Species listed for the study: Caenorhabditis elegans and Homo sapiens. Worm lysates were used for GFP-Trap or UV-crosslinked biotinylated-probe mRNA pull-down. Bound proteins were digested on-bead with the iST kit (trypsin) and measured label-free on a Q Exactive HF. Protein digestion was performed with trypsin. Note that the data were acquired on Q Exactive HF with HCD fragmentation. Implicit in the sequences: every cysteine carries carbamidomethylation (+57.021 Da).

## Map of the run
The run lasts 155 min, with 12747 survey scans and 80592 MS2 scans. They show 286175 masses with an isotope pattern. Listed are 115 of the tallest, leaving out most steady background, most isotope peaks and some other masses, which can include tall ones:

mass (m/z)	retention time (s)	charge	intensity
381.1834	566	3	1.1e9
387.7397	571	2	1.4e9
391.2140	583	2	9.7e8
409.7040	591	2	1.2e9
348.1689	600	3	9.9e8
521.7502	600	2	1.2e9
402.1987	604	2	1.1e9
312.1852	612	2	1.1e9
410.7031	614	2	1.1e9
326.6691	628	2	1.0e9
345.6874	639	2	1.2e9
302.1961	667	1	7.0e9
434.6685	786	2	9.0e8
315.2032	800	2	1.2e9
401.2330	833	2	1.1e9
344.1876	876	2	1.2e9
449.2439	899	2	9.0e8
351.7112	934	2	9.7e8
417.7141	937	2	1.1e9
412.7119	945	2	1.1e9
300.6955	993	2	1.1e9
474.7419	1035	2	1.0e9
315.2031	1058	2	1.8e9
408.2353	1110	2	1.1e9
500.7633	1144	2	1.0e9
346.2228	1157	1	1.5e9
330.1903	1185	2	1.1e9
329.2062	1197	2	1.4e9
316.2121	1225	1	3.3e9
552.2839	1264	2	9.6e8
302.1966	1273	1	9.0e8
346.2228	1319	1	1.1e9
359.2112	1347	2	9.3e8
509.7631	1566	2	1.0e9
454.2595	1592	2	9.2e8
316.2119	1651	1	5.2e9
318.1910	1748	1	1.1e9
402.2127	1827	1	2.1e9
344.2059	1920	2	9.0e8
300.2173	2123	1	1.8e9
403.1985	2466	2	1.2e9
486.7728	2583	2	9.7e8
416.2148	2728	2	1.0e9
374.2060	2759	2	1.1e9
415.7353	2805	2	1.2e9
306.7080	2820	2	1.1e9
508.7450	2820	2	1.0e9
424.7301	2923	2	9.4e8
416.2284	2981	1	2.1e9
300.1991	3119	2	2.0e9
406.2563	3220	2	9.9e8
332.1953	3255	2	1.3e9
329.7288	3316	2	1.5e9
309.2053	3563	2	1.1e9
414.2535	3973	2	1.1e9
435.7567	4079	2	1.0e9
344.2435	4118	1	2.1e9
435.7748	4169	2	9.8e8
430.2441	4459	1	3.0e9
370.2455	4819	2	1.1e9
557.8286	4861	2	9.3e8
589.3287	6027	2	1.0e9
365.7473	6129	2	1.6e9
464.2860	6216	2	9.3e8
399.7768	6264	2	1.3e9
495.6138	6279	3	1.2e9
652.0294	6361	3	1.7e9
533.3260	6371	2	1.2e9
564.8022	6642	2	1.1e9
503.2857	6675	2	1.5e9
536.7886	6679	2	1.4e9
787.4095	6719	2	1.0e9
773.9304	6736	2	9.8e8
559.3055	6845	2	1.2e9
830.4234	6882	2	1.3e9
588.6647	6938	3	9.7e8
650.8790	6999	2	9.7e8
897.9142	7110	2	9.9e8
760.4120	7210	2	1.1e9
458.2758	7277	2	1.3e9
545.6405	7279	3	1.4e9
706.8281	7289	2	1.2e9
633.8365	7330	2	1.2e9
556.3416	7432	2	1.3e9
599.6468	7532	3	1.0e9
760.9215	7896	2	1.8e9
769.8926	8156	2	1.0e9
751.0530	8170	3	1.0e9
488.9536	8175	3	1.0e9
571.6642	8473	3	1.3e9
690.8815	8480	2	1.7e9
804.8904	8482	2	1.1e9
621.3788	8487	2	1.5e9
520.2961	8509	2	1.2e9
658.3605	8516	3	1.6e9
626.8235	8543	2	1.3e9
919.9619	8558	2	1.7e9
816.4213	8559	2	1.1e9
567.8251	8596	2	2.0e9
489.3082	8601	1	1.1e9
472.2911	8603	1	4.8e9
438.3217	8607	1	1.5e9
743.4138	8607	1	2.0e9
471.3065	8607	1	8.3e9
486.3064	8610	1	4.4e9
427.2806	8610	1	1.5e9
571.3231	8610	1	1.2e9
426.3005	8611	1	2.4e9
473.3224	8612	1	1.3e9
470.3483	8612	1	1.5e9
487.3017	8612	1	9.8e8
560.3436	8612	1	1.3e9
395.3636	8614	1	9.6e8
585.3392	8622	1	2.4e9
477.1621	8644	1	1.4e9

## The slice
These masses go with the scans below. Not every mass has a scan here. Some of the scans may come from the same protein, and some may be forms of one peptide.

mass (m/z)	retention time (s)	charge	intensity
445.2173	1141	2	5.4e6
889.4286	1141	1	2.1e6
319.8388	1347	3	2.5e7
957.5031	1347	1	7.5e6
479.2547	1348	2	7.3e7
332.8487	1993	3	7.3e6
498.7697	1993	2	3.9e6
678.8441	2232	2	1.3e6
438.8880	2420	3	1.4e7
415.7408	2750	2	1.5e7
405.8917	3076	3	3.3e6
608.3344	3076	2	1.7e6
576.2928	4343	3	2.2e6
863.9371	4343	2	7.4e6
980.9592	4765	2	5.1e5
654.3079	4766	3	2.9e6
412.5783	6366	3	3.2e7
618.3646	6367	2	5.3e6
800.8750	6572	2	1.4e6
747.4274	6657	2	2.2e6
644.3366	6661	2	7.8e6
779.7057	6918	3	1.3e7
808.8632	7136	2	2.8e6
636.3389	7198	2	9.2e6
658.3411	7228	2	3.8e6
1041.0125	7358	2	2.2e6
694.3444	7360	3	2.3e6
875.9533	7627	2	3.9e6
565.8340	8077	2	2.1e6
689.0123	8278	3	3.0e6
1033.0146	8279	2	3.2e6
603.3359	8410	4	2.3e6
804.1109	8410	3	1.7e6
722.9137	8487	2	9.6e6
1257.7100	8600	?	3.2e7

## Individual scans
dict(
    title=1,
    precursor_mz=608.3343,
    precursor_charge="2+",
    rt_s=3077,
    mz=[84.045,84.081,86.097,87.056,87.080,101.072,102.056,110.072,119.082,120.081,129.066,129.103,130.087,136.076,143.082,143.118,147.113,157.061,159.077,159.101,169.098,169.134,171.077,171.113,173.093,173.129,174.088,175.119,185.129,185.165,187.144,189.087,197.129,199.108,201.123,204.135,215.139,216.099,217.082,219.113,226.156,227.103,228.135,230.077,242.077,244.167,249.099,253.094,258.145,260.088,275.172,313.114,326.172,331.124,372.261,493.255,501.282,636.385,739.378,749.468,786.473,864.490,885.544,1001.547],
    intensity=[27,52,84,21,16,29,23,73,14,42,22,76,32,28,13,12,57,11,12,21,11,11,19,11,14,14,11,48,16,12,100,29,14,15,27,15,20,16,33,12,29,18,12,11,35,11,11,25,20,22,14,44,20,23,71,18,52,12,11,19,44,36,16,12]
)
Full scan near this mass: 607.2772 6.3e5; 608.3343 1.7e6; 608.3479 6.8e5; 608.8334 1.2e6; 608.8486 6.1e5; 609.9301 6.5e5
Fragment annotation: 84.081: K-NH3 immonium, 86.097: L/I immonium, 129.103: y1-H2O, 130.087: y1-NH3, 147.113: y1, 216.099: int(GSA), 242.077: b3-H2O, 258.145: int(SAV), 260.088: b3, 313.114: b4-H2O, 326.172: int(IDP), 331.124: b4, 372.261: y3, 786.473: y7, 885.544: y8
Possible sequences:
#1 DGSAVSVIDPKK, 90%

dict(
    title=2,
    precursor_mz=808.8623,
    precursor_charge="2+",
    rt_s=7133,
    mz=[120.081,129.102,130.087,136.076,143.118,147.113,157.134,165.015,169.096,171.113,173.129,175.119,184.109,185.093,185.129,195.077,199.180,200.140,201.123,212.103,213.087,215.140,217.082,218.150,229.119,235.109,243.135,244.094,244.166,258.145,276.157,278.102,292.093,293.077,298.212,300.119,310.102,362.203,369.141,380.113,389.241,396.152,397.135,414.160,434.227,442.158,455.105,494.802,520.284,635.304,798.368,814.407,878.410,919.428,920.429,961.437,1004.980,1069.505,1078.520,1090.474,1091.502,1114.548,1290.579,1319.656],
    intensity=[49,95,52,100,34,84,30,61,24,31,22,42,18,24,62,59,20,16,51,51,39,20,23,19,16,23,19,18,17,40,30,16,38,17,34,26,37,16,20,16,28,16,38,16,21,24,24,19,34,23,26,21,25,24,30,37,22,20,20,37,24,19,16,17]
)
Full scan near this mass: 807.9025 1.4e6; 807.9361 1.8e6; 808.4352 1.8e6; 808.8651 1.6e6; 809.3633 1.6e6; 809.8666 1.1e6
Fragment annotation: 129.102: y1-H2O, 130.087: y1-NH3, 136.076: Y immonium, 147.113: y1, 184.109: a2, 195.077: b2-NH3, 212.103: b2, 258.145: y2-H2O, 276.157: y2, 300.119: int(PDS), 310.102: b3-NH3, 389.241: y3, 396.152: b4-H2O, 397.135: b4-NH3, 414.160: b4, 442.158: int(YYD), 520.284: y4, 635.304: y5, 798.368: y6, 961.437: y7, 1090.474: y8, 1290.579: y10
Possible sequences:
#1 NPDSLEYYDMLEK, 99%

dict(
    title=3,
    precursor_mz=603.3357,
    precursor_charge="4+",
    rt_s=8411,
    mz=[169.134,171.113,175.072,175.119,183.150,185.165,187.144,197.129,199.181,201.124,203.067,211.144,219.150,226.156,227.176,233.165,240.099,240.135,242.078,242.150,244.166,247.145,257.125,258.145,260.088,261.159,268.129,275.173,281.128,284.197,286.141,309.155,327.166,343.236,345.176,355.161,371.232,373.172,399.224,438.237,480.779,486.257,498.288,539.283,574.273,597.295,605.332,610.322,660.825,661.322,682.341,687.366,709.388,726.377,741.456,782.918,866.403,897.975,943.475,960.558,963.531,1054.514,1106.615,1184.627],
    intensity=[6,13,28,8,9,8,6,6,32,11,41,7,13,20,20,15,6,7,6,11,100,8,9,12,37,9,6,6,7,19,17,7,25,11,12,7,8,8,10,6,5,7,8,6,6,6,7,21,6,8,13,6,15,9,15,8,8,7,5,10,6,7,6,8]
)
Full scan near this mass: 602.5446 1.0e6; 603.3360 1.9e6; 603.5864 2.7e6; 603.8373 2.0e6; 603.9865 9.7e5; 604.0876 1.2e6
Fragment annotation: 175.072: a2, 203.067: b2, 226.156: y2-H2O, 242.078: b3-H2O, 244.166: y2, 260.088: b3, 284.197: int(GLL), 286.141: int(DGL), 343.236: y3, 345.176: a4, 355.161: b4-H2O, 371.232: y7²⁺, 373.172: b4, 399.224: int(DGLL), 486.257: b5, 709.388: b7-H2O, 741.456: y7, 897.975: y16-NH3²⁺, 1106.615: y10
Possible sequences:
#1 SDGLLLQQQIAHHLDPTSIVPK, 90%

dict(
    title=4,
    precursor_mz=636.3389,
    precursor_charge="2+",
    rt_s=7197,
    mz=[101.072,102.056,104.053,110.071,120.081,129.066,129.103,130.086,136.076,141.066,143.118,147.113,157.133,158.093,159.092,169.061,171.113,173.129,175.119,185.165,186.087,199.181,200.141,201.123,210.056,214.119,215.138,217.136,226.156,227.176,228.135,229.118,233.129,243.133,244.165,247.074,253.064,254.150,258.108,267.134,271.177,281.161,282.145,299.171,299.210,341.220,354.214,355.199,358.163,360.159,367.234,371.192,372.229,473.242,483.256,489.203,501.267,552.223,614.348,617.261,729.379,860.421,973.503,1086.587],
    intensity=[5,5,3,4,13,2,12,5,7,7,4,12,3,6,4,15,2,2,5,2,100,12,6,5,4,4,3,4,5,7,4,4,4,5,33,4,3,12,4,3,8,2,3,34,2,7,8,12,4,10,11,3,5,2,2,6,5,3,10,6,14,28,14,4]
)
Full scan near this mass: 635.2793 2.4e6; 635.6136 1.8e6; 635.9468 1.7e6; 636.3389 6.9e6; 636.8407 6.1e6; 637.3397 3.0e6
Fragment annotation: 101.072: Q immonium, 102.056: E immonium, 104.053: M immonium, 129.103: y1-H2O, 130.086: y1-NH3, 147.113: y1, 158.093: a2, 169.061: b2-NH3, 186.087: b2, 199.181: int(LL-CO), 200.141: int(NL-CO), 201.123: int(DL-CO), 215.138: int(LE-CO), 226.156: y2-H2O, 227.176: int(LL), 228.135: int(NL), 229.118: int(DL), 243.133: int(LE), 244.165: y2, 247.074: int(MD), 258.108: int(EQ), 271.177: a3, 281.161: b3-H2O, 282.145: b3-NH3, 299.171: b3, 341.220: int(NLL), 354.214: y3-H2O, 355.199: y3-NH3, 358.163: int(DLE), 360.159: int(LMD), 371.192: int(LEQ), 372.229: y3, 473.242: int(LLMD), 483.256: y4-H2O, 489.203: int(MDLE), 501.267: y4, 614.348: y5, 729.379: y6, 860.421: y7, 973.503: y8, 1086.587: y9
Possible sequences:
#1 ANLLMDLEQPK, 99%

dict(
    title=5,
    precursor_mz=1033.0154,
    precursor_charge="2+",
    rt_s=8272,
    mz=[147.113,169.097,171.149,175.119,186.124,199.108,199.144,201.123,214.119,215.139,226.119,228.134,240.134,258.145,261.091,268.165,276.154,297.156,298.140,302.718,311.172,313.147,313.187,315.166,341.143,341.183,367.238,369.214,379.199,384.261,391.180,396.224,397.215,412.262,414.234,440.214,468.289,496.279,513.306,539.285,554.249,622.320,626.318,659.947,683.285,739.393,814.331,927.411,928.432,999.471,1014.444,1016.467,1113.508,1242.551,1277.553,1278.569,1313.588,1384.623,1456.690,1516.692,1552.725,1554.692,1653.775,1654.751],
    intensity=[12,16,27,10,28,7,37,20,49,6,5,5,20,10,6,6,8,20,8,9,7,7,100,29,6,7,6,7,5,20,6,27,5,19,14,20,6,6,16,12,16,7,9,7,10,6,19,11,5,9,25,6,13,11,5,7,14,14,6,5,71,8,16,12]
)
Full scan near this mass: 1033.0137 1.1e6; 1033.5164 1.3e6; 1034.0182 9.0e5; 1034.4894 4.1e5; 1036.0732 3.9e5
Fragment annotation: 147.113: y1, 169.097: int(PA), 171.149: a2, 186.124: int(VN-CO), 199.108: int(TP), 199.144: b2, 201.123: int(VT), 214.119: int(VN), 240.134: int(PAA), 258.145: y2-H2O, 261.091: int(ME), 276.154: y2, 297.156: int(NVT-H2O), 311.172: int(PAAA), 313.187: b3, 315.166: int(NVT), 341.183: int(TPAA), 369.214: int(VTPA), 384.261: a4, 391.180: y3, 412.262: b4, 414.234: int(VNVT), 440.214: int(PAAAE), 496.279: b5-NH3, 513.306: b5, 539.285: int(PAAAEV), 554.249: y4, 683.285: y5, 814.331: y6, 927.411: y7, 1014.444: y8, 1113.508: y9, 1242.551: y10, 1313.588: y11, 1384.623: y12, 1552.725: y14, 1653.775: y15
Possible sequences:
#1 VVNVTPAAAEVSLMEYDEK, 99%

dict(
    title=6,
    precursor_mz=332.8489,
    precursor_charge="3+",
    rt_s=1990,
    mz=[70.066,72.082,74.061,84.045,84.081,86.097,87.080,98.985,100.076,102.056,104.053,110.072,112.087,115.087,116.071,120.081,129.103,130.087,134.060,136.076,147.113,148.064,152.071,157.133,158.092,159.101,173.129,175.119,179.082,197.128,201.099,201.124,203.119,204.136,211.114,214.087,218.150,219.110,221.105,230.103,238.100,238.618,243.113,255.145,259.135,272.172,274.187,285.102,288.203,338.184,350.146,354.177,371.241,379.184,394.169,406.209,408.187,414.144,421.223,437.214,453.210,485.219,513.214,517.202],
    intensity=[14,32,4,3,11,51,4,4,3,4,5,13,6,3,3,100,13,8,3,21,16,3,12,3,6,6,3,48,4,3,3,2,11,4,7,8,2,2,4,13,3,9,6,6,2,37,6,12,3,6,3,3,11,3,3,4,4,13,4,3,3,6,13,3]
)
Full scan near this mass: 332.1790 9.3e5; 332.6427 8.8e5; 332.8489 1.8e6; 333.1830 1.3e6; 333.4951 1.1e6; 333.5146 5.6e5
Fragment annotation: 70.066: P immonium, 72.082: V immonium, 84.045: E-H2O immonium, 86.097: L/I immonium, 102.056: E immonium, 104.053: M immonium, 110.072: H immonium, 112.087: R-NH3 immonium, 158.092: y1-NH3, 175.119: y1, 197.128: int(VP), 221.105: b2-CH4SO, 255.145: y2-NH3, 272.172: y2, 285.102: b2, 350.146: b3-CH4SO, 371.241: y3, 414.144: b3, 485.219: a4, 513.214: b4
Possible sequences:
#1 M[+15.9949]HEVIVPR, 99%

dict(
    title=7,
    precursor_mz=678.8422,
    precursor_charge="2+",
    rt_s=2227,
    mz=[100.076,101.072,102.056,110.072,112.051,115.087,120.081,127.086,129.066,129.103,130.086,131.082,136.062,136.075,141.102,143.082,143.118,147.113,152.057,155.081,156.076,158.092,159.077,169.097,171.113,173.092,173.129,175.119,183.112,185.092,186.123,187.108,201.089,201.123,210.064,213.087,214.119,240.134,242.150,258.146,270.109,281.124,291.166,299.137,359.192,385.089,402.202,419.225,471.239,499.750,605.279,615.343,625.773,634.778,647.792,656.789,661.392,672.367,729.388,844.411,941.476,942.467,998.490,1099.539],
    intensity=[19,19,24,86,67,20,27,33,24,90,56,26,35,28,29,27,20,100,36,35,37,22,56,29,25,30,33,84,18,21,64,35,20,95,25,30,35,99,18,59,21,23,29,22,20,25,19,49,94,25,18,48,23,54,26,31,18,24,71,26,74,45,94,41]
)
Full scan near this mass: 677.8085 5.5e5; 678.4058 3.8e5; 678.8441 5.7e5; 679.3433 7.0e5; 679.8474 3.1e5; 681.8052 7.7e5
Fragment annotation: 101.072: Q immonium, 129.103: y1-H2O, 130.086: y1-NH3, 131.082: a2, 147.113: y1, 159.077: b2, 240.134: b3-H2O, 258.146: b3, 270.109: int(GPD), 291.166: y3, 359.192: b4, 402.202: y4-NH3, 419.225: y4, 471.239: y10²⁺, 499.750: y11²⁺, 615.343: y6, 672.367: y7, 729.388: y8, 844.411: y9, 941.476: y10, 998.490: y11, 1099.539: y12
Possible sequences:
#1 ASVTGPDGGPVQGSK, 99%

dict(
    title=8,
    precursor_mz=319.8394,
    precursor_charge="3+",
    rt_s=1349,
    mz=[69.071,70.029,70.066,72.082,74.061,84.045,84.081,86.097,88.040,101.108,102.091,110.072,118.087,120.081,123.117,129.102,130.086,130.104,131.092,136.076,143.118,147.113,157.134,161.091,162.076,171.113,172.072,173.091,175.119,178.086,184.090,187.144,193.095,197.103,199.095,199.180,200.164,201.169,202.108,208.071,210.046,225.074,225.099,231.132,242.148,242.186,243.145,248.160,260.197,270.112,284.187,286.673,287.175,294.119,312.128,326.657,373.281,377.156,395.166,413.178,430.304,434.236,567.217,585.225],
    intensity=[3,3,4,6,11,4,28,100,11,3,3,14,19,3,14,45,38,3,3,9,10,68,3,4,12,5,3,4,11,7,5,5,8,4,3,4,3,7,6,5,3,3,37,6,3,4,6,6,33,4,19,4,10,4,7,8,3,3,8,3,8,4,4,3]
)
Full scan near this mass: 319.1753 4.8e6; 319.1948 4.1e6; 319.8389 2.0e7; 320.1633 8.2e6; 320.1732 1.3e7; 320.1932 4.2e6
Fragment annotation: 74.061: y1²⁺, 84.081: K-NH3 immonium, 86.097: L/I immonium, 88.040: D immonium, 101.108: K immonium, 110.072: H immonium, 129.102: y1-H2O, 130.086: y1-NH3, 130.104: y1-H2O 13C, 143.118: int(GL-CO), 147.113: y1, 171.113: int(GL), 187.144: y3²⁺, 197.103: a2, 225.099: b2, 242.186: y2-H2O, 260.197: y2, 294.119: b3-H2O, 312.128: b3, 373.281: y3, 395.166: b4-H2O, 413.178: b4, 430.304: y4, 567.217: b6-H2O, 585.225: b6
Possible sequences:
#1 SHSTDGLIK, 99%

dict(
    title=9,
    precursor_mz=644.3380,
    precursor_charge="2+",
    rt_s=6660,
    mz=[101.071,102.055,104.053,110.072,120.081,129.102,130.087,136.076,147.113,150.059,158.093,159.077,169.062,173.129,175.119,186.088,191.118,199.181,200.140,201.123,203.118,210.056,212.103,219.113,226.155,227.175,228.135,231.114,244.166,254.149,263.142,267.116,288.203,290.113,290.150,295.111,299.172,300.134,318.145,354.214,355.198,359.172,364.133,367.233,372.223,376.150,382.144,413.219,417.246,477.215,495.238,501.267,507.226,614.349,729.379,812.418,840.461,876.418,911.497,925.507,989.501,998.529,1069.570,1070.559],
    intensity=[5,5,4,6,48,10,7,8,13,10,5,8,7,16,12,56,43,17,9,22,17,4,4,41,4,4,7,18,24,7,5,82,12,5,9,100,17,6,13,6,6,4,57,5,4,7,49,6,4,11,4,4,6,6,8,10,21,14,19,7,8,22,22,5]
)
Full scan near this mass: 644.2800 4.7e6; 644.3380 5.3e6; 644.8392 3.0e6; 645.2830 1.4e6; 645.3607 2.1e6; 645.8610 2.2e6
Relative to scan 4, this peptide measures about 16.00 Da heavier. The peaks in common include scan 4's b2, b3, y1, y2, y3, y4, y5 and y6. Moved by the same mass: scan 4's y7 to 876.418, y8 to 989.501.
Fragment annotation: 101.071: Q immonium, 102.055: E immonium, 104.053: M immonium, 129.102: y1-H2O, 130.087: y1-NH3, 147.113: y1, 158.093: a2, 169.062: b2-NH3, 186.088: b2, 226.155: y2-H2O, 244.166: y2, 299.172: b3, 354.214: y3-H2O, 355.198: y3-NH3, 372.223: y3, 501.267: y4, 614.349: y5, 729.379: y6, 812.418: y7-CH4SO, 876.418: y7, 989.501: y8
Possible sequences:
#1 ANLLM[+15.9949]DLEQPK, 99%

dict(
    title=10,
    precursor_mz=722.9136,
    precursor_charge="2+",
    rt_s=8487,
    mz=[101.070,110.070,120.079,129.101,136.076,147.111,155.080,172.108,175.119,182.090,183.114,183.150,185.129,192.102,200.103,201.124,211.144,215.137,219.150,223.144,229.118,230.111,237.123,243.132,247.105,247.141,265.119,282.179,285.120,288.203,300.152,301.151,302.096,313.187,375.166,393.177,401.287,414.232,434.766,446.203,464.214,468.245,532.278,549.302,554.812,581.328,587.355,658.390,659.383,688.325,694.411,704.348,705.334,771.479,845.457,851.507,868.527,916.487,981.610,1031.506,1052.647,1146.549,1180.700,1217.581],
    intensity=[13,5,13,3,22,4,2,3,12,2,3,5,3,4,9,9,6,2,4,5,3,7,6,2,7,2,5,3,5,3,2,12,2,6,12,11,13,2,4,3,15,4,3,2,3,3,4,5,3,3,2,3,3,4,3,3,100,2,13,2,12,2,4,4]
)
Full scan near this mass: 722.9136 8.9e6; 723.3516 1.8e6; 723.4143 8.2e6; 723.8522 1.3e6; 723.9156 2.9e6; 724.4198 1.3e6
Fragment annotation: 101.070: Q immonium, 136.076: Y immonium, 172.108: int(QA-CO), 175.119: y1, 183.150: int(LP-CO), 185.129: int(AL), 200.103: int(QA), 211.144: int(LP), 237.123: a2, 247.105: b2-H2O, 265.119: b2, 288.203: y2, 301.151: int(TQA), 313.187: int(QAL), 375.166: b3-H2O, 393.177: b3, 401.287: y3, 434.766: y8²⁺, 446.203: b4-H2O, 464.214: b4, 468.245: int(PLAAD), 581.328: int(PLAADL), 587.355: y5, 658.390: y6, 771.479: y7, 851.507: y8-NH3, 868.527: y8, 981.610: y9, 1052.647: y10, 1180.700: y11
Possible sequences:
#1 YTQALPLAADLIR, 99%
Likely co-fragmented peptide: EVADDAWEELLR (2+), giving 229.118: b2, 845.457: y6, 916.487: y7, 1146.549: y9, 1217.581: y10

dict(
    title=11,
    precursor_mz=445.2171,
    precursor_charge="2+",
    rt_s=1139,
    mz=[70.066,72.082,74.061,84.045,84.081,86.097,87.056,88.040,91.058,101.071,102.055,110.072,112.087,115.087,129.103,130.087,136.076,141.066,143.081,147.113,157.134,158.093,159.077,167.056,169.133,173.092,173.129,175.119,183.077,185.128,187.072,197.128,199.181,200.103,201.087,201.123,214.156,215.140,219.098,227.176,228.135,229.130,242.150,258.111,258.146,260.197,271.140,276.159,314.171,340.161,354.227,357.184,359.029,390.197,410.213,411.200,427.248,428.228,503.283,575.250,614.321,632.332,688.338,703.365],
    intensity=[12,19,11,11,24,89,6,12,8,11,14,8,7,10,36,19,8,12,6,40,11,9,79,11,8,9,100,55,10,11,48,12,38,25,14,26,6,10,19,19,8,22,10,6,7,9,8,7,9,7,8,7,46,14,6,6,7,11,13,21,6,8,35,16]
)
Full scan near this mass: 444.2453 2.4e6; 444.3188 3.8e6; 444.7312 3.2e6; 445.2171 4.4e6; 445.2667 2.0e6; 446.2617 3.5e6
Fragment annotation: 84.045: E-H2O immonium, 84.081: K-NH3 immonium, 86.097: L/I immonium, 87.056: N immonium, 88.040: a1, 102.055: E immonium, 129.103: y1-H2O, 130.087: y1-NH3, 147.113: y1, 159.077: a2, 187.072: b2, 258.111: b3, 258.146: y2-H2O, 276.159: y2, 314.171: int(AEL), 390.197: y3, 503.283: y4, 614.321: y5-H2O, 632.332: y5, 703.365: y6
Possible sequences:
#1 DAAELNEK, 95%

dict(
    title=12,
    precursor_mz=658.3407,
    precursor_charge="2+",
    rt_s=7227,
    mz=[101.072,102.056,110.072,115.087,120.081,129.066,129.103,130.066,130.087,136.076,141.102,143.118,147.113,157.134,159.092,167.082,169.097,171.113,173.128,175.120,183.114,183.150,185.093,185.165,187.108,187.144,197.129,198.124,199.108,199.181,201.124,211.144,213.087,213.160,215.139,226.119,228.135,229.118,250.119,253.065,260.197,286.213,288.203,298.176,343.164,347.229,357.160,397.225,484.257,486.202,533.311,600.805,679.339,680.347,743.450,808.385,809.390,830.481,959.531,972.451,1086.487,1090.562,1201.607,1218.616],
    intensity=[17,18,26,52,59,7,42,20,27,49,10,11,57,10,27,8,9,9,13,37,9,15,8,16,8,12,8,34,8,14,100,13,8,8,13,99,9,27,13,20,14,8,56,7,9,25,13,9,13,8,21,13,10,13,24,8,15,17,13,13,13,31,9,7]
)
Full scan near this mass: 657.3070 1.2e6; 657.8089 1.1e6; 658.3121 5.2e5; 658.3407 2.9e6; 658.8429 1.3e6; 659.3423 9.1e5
Fragment annotation: 101.072: Q immonium, 102.056: E immonium, 129.103: y1-H2O, 130.087: y1-NH3, 147.113: y1, 159.092: W immonium, 198.124: a2, 226.119: b2, 260.197: y2, 298.176: int(SPL), 347.229: y3, 357.160: b3, 397.225: int(PLW), 484.257: int(SPLW), 486.202: b4, 533.311: y4, 600.805: y10-H2O²⁺, 743.450: y6, 830.481: y7, 1090.562: y9, 1218.616: y10
Possible sequences:
#1 PQMESPLWSIK, 99%

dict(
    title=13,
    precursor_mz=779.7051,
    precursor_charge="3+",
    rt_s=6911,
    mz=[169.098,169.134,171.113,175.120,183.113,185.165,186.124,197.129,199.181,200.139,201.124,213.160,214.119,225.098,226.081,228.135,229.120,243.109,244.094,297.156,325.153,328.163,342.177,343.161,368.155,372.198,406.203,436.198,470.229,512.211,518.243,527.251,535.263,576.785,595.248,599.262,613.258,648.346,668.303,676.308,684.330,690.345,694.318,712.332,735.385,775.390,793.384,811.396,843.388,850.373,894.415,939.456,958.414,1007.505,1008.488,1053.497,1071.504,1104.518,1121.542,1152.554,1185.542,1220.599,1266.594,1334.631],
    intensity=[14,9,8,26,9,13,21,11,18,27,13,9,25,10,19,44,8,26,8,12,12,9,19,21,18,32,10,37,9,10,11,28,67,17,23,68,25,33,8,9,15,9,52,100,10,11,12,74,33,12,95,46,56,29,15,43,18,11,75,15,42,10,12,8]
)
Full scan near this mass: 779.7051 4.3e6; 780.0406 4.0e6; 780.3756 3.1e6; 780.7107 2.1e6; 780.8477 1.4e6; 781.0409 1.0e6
Fragment annotation: 175.120: y1, 183.113: int(TV-H2O), 186.124: int(NV-CO), 200.139: int(VQ-CO), 201.124: int(TV), 214.119: int(NV), 228.135: int(VQ), 229.120: int(ID), 243.109: int(QN), 328.163: int(NVN), 342.177: int(VQN), 343.161: int(NID), 368.155: b3, 372.198: y4-CH4SO, 406.203: b8²⁺, 436.198: y4, 470.229: b9²⁺, 512.211: b5, 518.243: b10-H2O²⁺, 527.251: b10²⁺, 535.263: y5-CH4SO, 576.785: b11²⁺, 595.248: b6-H2O, 599.262: y5, 613.258: b6, 648.346: y6-CH4SO, 684.330: a7, 690.345: b13²⁺, 694.318: b7-H2O, 712.332: b7, 793.384: b8-H2O, 811.396: b8, 843.388: y7, 894.415: y8-CH4SO, 939.456: b9, 958.414: y8, 1007.505: y9-CH4SO, 1008.488: b19²⁺, 1053.497: b10, 1071.504: y9, 1121.542: y10-CH4SO, 1152.554: b11, 1185.542: y10, 1266.594: b12
Possible sequences:
#1 TEHGSTVVQNVNIDMIYGGM[+15.9949]R, 99%

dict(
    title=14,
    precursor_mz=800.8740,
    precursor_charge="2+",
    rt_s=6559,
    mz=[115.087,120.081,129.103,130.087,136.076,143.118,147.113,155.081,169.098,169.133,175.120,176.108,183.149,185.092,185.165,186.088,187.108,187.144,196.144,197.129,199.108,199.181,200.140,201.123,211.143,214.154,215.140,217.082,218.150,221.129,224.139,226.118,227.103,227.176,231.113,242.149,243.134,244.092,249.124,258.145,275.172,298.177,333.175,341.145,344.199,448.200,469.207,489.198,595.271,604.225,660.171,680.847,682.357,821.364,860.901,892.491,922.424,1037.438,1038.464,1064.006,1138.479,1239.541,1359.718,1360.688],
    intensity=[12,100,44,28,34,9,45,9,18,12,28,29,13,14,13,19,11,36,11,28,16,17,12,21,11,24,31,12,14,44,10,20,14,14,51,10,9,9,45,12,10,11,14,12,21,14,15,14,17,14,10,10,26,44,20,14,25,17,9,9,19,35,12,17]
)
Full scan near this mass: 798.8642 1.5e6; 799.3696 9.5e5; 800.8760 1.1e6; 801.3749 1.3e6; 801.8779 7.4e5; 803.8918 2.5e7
Fragment annotation: 120.081: F immonium, 129.103: y1-H2O, 130.087: y1-NH3, 147.113: y1, 187.144: int(TI-CO), 197.129: int(TI-H2O), 199.108: int(TP), 200.140: y2-H2O, 201.123: y2-NH3, 215.140: int(TI), 217.082: int(TD), 218.150: y2, 221.129: a2, 227.103: int(PE), 231.113: b2-H2O, 249.124: b2, 333.175: y3, 344.199: b3-H2O, 448.200: y4, 489.198: int(PEFD), 595.271: y5, 604.225: int(PEFDD), 821.364: y7, 922.424: y8, 1037.438: y9, 1138.479: y10, 1239.541: y11
Possible sequences:
#1 FTITTDTPEFDDAK, 99%

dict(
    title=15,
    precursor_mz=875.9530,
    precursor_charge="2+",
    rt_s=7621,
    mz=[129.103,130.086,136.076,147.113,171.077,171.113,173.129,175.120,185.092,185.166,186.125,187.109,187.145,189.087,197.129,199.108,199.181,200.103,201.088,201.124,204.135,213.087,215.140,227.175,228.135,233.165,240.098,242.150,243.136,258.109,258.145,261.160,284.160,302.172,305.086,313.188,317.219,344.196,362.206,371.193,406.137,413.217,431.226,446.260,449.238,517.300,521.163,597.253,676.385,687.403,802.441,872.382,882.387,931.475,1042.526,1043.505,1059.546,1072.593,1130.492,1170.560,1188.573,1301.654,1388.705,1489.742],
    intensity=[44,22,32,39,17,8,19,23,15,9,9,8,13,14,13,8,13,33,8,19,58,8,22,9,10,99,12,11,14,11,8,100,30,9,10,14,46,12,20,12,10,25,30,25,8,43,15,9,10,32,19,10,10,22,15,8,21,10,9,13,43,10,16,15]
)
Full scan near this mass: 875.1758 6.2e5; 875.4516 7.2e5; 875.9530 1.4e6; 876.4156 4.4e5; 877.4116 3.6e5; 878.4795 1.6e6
Fragment annotation: none made
Possible sequences: no peptide assigned

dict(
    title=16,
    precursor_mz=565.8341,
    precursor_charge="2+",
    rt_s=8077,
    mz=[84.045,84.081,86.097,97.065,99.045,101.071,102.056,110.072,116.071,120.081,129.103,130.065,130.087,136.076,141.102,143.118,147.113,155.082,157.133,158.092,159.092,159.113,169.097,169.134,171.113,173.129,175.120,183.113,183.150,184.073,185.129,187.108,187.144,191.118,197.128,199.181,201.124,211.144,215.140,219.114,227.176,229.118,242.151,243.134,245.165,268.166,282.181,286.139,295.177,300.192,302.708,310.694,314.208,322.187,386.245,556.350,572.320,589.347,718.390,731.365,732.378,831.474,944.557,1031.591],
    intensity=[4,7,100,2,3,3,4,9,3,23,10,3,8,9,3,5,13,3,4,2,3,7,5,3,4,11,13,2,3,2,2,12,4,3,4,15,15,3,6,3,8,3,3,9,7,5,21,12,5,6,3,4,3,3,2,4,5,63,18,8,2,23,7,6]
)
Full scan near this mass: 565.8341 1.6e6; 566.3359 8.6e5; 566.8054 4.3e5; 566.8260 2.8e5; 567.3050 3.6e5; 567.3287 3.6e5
Fragment annotation: 84.045: E-H2O immonium, 86.097: L/I immonium, 102.056: E immonium, 120.081: F immonium, 143.118: int(GI-CO), 155.082: int(PG), 158.092: y1-NH3, 159.113: a2, 169.097: b2-H2O, 171.113: int(GI), 173.129: int(SI-CO), 175.120: y1, 183.113: int(SI-H2O), 187.108: b2, 199.181: int(IL-CO), 201.124: int(SI), 215.140: int(LE-CO), 227.176: int(IL), 243.134: int(LE), 268.166: int(PGI), 282.181: b3-H2O, 295.177: y5²⁺, 300.192: b3, 314.208: int(SIL), 322.187: y2, 572.320: y5-NH3, 589.347: y5, 718.390: y6, 831.474: y7, 944.557: y8, 1031.591: y9
Possible sequences:
#1 VSILEPGIFR, 99%

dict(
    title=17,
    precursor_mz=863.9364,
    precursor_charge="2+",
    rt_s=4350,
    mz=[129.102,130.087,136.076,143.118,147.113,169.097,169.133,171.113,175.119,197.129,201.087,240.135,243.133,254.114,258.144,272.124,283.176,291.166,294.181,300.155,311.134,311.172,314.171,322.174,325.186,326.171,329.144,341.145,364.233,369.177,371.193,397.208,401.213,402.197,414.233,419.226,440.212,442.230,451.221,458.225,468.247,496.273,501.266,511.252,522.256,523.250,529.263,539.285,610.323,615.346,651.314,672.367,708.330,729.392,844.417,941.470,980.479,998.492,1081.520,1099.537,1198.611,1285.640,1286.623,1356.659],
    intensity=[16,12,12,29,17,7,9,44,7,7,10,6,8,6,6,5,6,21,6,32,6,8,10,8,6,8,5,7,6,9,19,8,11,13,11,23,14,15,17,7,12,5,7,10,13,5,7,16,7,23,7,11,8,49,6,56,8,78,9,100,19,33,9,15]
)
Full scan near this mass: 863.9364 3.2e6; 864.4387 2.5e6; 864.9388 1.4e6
Against scan 7, the neutral mass is about 370.19 Da heavier. Recurring here: that scan's y1, y3, y4, y6, y7, y9, y10 and y12. Moved by the same mass: that scan's b2 to 529.263 (b6 here).
Fragment annotation: 129.102: y1-H2O, 130.087: y1-NH3, 143.118: a2, 147.113: y1, 169.133: int(PV-CO), 171.113: b2, 197.129: int(PV), 201.087: int(EA), 240.135: int(ASV-H2O), 243.133: int(LE), 254.114: int(EAA-H2O), 258.144: int(ASV), 272.124: int(EAA), 291.166: y3, 300.155: b3, 311.172: int(GGPV), 314.171: int(LEA), 325.186: int(PVQ), 371.193: b4, 401.213: y4-H2O, 402.197: y4-NH3, 414.233: a5, 419.226: y4, 442.230: b5, 501.266: y5-NH3, 511.252: b6-H2O, 523.250: int(PDGGPV), 529.263: b6, 610.323: b7-H2O, 615.346: y6, 672.367: y7, 844.417: y9, 941.470: y10, 1081.520: y12-H2O, 1099.537: y12, 1198.611: y13, 1285.640: y14
Possible sequences:
#1 GLEAASVTGPDGGPVQGSK, 99%

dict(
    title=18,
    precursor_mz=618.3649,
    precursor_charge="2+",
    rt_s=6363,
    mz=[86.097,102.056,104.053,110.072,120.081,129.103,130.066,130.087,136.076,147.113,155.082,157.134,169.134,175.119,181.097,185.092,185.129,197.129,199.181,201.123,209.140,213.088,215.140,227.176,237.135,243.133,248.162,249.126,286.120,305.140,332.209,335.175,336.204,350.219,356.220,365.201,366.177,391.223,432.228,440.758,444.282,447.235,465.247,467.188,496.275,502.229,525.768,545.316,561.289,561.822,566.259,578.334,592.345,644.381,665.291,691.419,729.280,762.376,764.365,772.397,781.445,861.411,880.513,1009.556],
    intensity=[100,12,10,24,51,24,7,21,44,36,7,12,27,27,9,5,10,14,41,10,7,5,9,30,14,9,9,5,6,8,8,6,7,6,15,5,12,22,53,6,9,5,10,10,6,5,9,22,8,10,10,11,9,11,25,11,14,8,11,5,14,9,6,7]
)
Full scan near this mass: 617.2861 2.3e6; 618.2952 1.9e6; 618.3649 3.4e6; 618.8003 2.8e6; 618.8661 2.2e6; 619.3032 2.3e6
Fragment annotation: 86.097: L/I immonium, 102.056: E immonium, 104.053: M immonium, 110.072: H immonium, 129.103: y1-H2O, 130.087: y1-NH3, 147.113: y1, 155.082: int(PG), 199.181: a2, 209.140: int(VH-CO), 215.140: int(LE-CO), 227.176: b2, 237.135: int(VH), 243.133: int(LE), 335.175: y3, 336.204: int(VHV), 350.219: int(HVL), 356.220: b3, 366.177: int(EVH), 391.223: y7²⁺, 432.228: y4, 440.758: y8²⁺, 465.247: int(EVHV), 496.275: y9-H2O²⁺, 545.316: y5, 561.822: y10²⁺, 592.345: b5, 644.381: y6, 691.419: b6, 781.445: y7, 880.513: y8, 1009.556: y9
Possible sequences:
#1 ILEVHVLPGMK, 99%

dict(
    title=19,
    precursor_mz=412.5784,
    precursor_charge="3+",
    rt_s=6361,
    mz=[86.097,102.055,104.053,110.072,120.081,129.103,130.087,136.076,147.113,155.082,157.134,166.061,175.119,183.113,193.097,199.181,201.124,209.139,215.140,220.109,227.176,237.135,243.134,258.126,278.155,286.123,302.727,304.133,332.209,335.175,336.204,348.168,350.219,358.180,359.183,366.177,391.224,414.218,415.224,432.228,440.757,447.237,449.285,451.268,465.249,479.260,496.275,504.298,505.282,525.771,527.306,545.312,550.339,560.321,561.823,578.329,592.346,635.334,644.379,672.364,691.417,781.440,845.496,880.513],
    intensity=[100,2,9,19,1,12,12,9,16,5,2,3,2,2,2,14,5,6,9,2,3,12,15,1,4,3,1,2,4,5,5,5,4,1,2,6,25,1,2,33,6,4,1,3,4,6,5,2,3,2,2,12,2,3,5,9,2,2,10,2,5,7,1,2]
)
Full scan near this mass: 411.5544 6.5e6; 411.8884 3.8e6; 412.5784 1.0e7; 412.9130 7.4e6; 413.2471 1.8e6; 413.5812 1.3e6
The same neutral mass as scan 18, in a different charge state and at about the same time. Shared peaks include scan 18's y4, y5, y6, y7, y7²⁺, y8, y8²⁺ and y10²⁺.
Fragment annotation: 86.097: L/I immonium, 102.055: E immonium, 104.053: M immonium, 110.072: H immonium, 129.103: y1-H2O, 130.087: y1-NH3, 147.113: y1, 155.082: int(PG), 199.181: a2, 209.139: int(VH-CO), 215.140: int(LE-CO), 227.176: b2, 237.135: int(VH), 243.134: int(LE), 278.155: y2, 286.123: int(PGM), 335.175: y3, 336.204: int(VHV), 348.168: int(EVH-H2O), 350.219: int(HVL), 366.177: int(EVH), 391.224: y7²⁺, 414.218: y4-H2O, 432.228: y4, 440.757: y8²⁺, 449.285: int(VHVL), 465.249: int(EVHV), 479.260: int(LEVH), 496.275: y9-H2O²⁺, 505.282: y9²⁺, 545.312: y5, 561.823: y10²⁺, 592.346: b5, 644.379: y6, 691.417: b6, 781.440: y7, 880.513: y8
Possible sequences:
#1 ILEVHVLPGMK, 99%

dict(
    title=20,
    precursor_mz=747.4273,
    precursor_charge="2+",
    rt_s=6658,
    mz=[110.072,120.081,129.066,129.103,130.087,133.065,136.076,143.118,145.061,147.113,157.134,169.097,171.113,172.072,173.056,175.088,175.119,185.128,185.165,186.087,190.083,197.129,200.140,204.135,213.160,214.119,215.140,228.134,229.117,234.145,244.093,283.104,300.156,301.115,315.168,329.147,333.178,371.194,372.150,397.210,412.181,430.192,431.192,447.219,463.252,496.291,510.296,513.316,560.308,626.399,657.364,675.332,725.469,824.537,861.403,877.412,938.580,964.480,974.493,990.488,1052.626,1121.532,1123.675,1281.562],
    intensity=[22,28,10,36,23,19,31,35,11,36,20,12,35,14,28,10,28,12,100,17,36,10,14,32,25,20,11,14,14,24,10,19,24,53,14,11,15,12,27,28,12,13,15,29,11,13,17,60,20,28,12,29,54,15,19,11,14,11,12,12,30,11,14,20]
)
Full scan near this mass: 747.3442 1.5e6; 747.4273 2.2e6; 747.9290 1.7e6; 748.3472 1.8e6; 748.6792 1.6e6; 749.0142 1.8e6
Fragment annotation: 143.118: a2, 171.113: b2, 175.119: y1, 300.156: b3, 371.194: b4, 496.291: y4-NH3, 513.316: y4, 626.399: y5, 725.469: y6, 824.537: y7, 938.580: y8, 1052.626: y9
Possible sequences:
#1 AVEAANNVVLPQLR, 99%
Likely co-fragmented peptide: DGQAM[+15.9949]LWDLNEGK (2+), giving 147.113: y1, 173.056: b2, 204.135: y2, 301.115: b3, 333.178: y3, 372.150: b4, 447.219: y4, 560.308: y5, 675.332: y6, 974.493: y8, 1121.532: y9

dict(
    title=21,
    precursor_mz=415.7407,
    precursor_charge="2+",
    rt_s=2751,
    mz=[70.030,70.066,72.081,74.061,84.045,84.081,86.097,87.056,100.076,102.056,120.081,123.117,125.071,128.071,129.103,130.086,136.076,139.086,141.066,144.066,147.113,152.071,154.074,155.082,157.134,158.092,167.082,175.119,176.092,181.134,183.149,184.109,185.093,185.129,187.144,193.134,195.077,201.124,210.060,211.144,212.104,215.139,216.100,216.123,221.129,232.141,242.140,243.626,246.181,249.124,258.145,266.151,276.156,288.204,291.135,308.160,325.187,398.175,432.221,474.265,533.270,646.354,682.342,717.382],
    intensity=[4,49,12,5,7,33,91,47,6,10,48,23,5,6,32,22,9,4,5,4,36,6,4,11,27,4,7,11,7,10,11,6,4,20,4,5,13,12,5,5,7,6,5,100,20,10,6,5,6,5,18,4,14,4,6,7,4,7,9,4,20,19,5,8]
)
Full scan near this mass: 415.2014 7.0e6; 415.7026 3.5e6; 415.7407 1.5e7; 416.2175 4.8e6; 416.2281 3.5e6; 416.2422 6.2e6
Fragment annotation: 74.061: T immonium, 84.045: E-H2O immonium, 86.097: L/I immonium, 102.056: E immonium, 157.134: a2, 158.092: y1-NH3, 175.119: y1, 185.129: b2, 232.141: y2, 432.221: y4, 533.270: y5, 646.354: y6
Possible sequences:
#1 LALTAEGR, 99%

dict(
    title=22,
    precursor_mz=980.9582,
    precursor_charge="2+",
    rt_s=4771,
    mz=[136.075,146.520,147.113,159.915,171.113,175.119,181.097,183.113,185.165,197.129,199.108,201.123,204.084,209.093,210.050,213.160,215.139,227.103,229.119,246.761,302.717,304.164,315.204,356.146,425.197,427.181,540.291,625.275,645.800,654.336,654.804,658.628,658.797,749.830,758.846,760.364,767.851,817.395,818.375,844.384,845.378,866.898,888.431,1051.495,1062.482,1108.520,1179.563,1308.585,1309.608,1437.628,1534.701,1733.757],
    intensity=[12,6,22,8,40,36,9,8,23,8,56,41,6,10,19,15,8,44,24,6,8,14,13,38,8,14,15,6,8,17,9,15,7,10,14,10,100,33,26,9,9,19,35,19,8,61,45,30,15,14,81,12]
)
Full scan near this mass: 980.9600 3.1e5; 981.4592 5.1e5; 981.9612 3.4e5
Fragment annotation: 136.075: Y immonium, 171.113: int(PT-CO), 175.119: y1, 181.097: int(PT-H2O), 197.129: int(VP), 199.108: int(PT), 201.123: a2, 209.093: int(PE-H2O), 227.103: int(PE), 229.119: b2, 304.164: y2, 356.146: int(PEE), 427.181: int(PEEA), 540.291: y4, 645.800: y11-H2O²⁺, 654.336: y5, 654.804: y11²⁺, 758.846: y13-H2O²⁺, 767.851: y13²⁺, 817.395: y6, 818.375: y14²⁺, 866.898: y15²⁺, 888.431: y7, 1051.495: y8, 1108.520: y9, 1179.563: y10, 1308.585: y11, 1437.628: y12, 1534.701: y13
Possible sequences:
#1 EVPTPEEAGYAYNHVER, 99%

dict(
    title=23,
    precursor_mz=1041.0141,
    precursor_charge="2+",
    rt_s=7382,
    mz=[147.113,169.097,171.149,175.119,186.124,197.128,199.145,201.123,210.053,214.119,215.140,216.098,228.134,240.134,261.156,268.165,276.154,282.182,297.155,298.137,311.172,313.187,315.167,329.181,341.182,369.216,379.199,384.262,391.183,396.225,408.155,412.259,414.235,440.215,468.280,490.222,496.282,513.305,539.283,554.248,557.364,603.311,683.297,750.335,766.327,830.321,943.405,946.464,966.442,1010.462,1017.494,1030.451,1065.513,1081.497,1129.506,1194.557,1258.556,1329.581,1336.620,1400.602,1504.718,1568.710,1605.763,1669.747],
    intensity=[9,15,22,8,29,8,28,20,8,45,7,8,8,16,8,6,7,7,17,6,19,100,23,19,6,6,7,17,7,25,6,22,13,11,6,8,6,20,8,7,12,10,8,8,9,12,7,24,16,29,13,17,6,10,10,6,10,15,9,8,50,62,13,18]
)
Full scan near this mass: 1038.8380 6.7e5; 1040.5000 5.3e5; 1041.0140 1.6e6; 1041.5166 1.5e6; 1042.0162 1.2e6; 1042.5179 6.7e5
Compared with scan 5, the neutral mass is about 16.00 Da heavier. The peaks in common include that scan's b3, b4, b5, y1, y2, y3, y4 and y5. Moved by the same mass: that scan's y6 to 830.321, y7 to 943.405, y8 to 1030.451, y9 to 1129.506, y10 to 1258.556.
Fragment annotation: 147.113: y1, 171.149: a2, 199.145: b2, 214.119: int(AAA), 240.134: int(PAA), 276.154: y2, 297.155: int(NVT-H2O), 311.172: int(PAAA), 313.187: b3, 315.167: int(NVT), 341.182: int(TPAA), 369.216: int(VTPA), 384.262: a4, 391.183: y3, 412.259: b4, 414.235: int(VNVT), 440.215: int(PAAAE), 496.282: b5-NH3, 513.305: b5, 539.283: int(PAAAEV), 554.248: y4, 683.297: y5, 766.327: y6-CH4SO, 830.321: y6, 943.405: y7, 966.442: y8-CH4SO, 1030.451: y8, 1065.513: y9-CH4SO, 1129.506: y9, 1194.557: y10-CH4SO, 1258.556: y10, 1329.581: y11, 1336.620: y12-CH4SO, 1400.602: y12, 1504.718: y14-CH4SO, 1568.710: y14, 1605.763: y15-CH4SO, 1669.747: y15
Possible sequences:
#1 VVNVTPAAAEVSLM[+15.9949]EYDEK, 99%

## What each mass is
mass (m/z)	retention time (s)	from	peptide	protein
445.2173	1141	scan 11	DAAELNEK	hpo-29
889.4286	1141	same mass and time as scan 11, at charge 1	DAAELNEK	hpo-29
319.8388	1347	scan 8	SHSTDGLIK	cts-1
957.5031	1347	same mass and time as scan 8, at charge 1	SHSTDGLIK	cts-1
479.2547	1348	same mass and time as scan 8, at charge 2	SHSTDGLIK	cts-1
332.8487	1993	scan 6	M[+15.9949]HEVIVPR	mrpl-17
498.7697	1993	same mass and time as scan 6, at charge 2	M[+15.9949]HEVIVPR	mrpl-17
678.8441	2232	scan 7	ASVTGPDGGPVQGSK	cey-1
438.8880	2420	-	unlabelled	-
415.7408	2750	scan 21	LALTAEGR	F56F10.1
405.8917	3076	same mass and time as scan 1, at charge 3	DGSAVSVIDPKK	cts-1
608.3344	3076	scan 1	DGSAVSVIDPKK	cts-1
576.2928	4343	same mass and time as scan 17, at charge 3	GLEAASVTGPDGGPVQGSK	cey-1
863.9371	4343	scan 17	GLEAASVTGPDGGPVQGSK	cey-1
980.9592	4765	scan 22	EVPTPEEAGYAYNHVER	mrps-18b
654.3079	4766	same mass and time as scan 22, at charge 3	EVPTPEEAGYAYNHVER	mrps-18b
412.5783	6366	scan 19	ILEVHVLPGMK	dnj-19
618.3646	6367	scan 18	ILEVHVLPGMK	dnj-19
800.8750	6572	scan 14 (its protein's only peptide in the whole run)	FTITTDTPEFDDAK	rba-1 (rests on one peptide)
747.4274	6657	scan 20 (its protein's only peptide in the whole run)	AVEAANNVVLPQLR	rsbp-1 (rests on one peptide)
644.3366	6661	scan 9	ANLLM[+15.9949]DLEQPK	hpo-29
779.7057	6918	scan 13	TEHGSTVVQNVNIDMIYGGM[+15.9949]R	cts-1
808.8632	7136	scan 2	NPDSLEYYDMLEK	hpo-29
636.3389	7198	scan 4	ANLLMDLEQPK	hpo-29
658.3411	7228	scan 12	PQMESPLWSIK	C12D12.1
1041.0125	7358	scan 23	VVNVTPAAAEVSLM[+15.9949]EYDEK	dnj-19
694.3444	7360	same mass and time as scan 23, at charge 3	VVNVTPAAAEVSLM[+15.9949]EYDEK	dnj-19
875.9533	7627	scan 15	unlabelled	-
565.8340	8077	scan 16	VSILEPGIFR	dhs-20
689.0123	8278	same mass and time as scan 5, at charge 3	VVNVTPAAAEVSLMEYDEK	dnj-19
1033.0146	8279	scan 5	VVNVTPAAAEVSLMEYDEK	dnj-19
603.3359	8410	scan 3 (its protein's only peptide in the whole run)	SDGLLLQQQIAHHLDPTSIVPK	zfp-1 (rests on one peptide)
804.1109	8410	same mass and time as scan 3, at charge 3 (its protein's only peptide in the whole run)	SDGLLLQQQIAHHLDPTSIVPK	zfp-1 (rests on one peptide)
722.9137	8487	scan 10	YTQALPLAADLIR	rpn-6.1
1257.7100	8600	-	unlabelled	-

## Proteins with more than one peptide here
- Scans 1, 8 and 13: 3 peptides of Probable citrate synthase, mitochondrial (cts-1, P34575). These scans cover residues 55-75, 225-236 and 453-461 of its 468 residues.
- Scans 2, 4, 9 and 11: 3 peptides of N-alpha-acetyltransferase 16, NatA auxiliary subunit (hpo-29, Q8WTL6). These scans cover residues 236-246, 259-271 and 740-747 of its 852 residues.
- Scans 5, 18, 19 and 23: 2 peptides of DNaJ domain (Prokaryotic heat shock protein) (dnj-19, O16303). These scans cover residues 242-252 and 388-406 of its 439 residues.
- Scans 7 and 17: 2 peptides of CSD domain-containing protein (cey-1, O62213). These scans cover residues 81-99 of its 208 residues.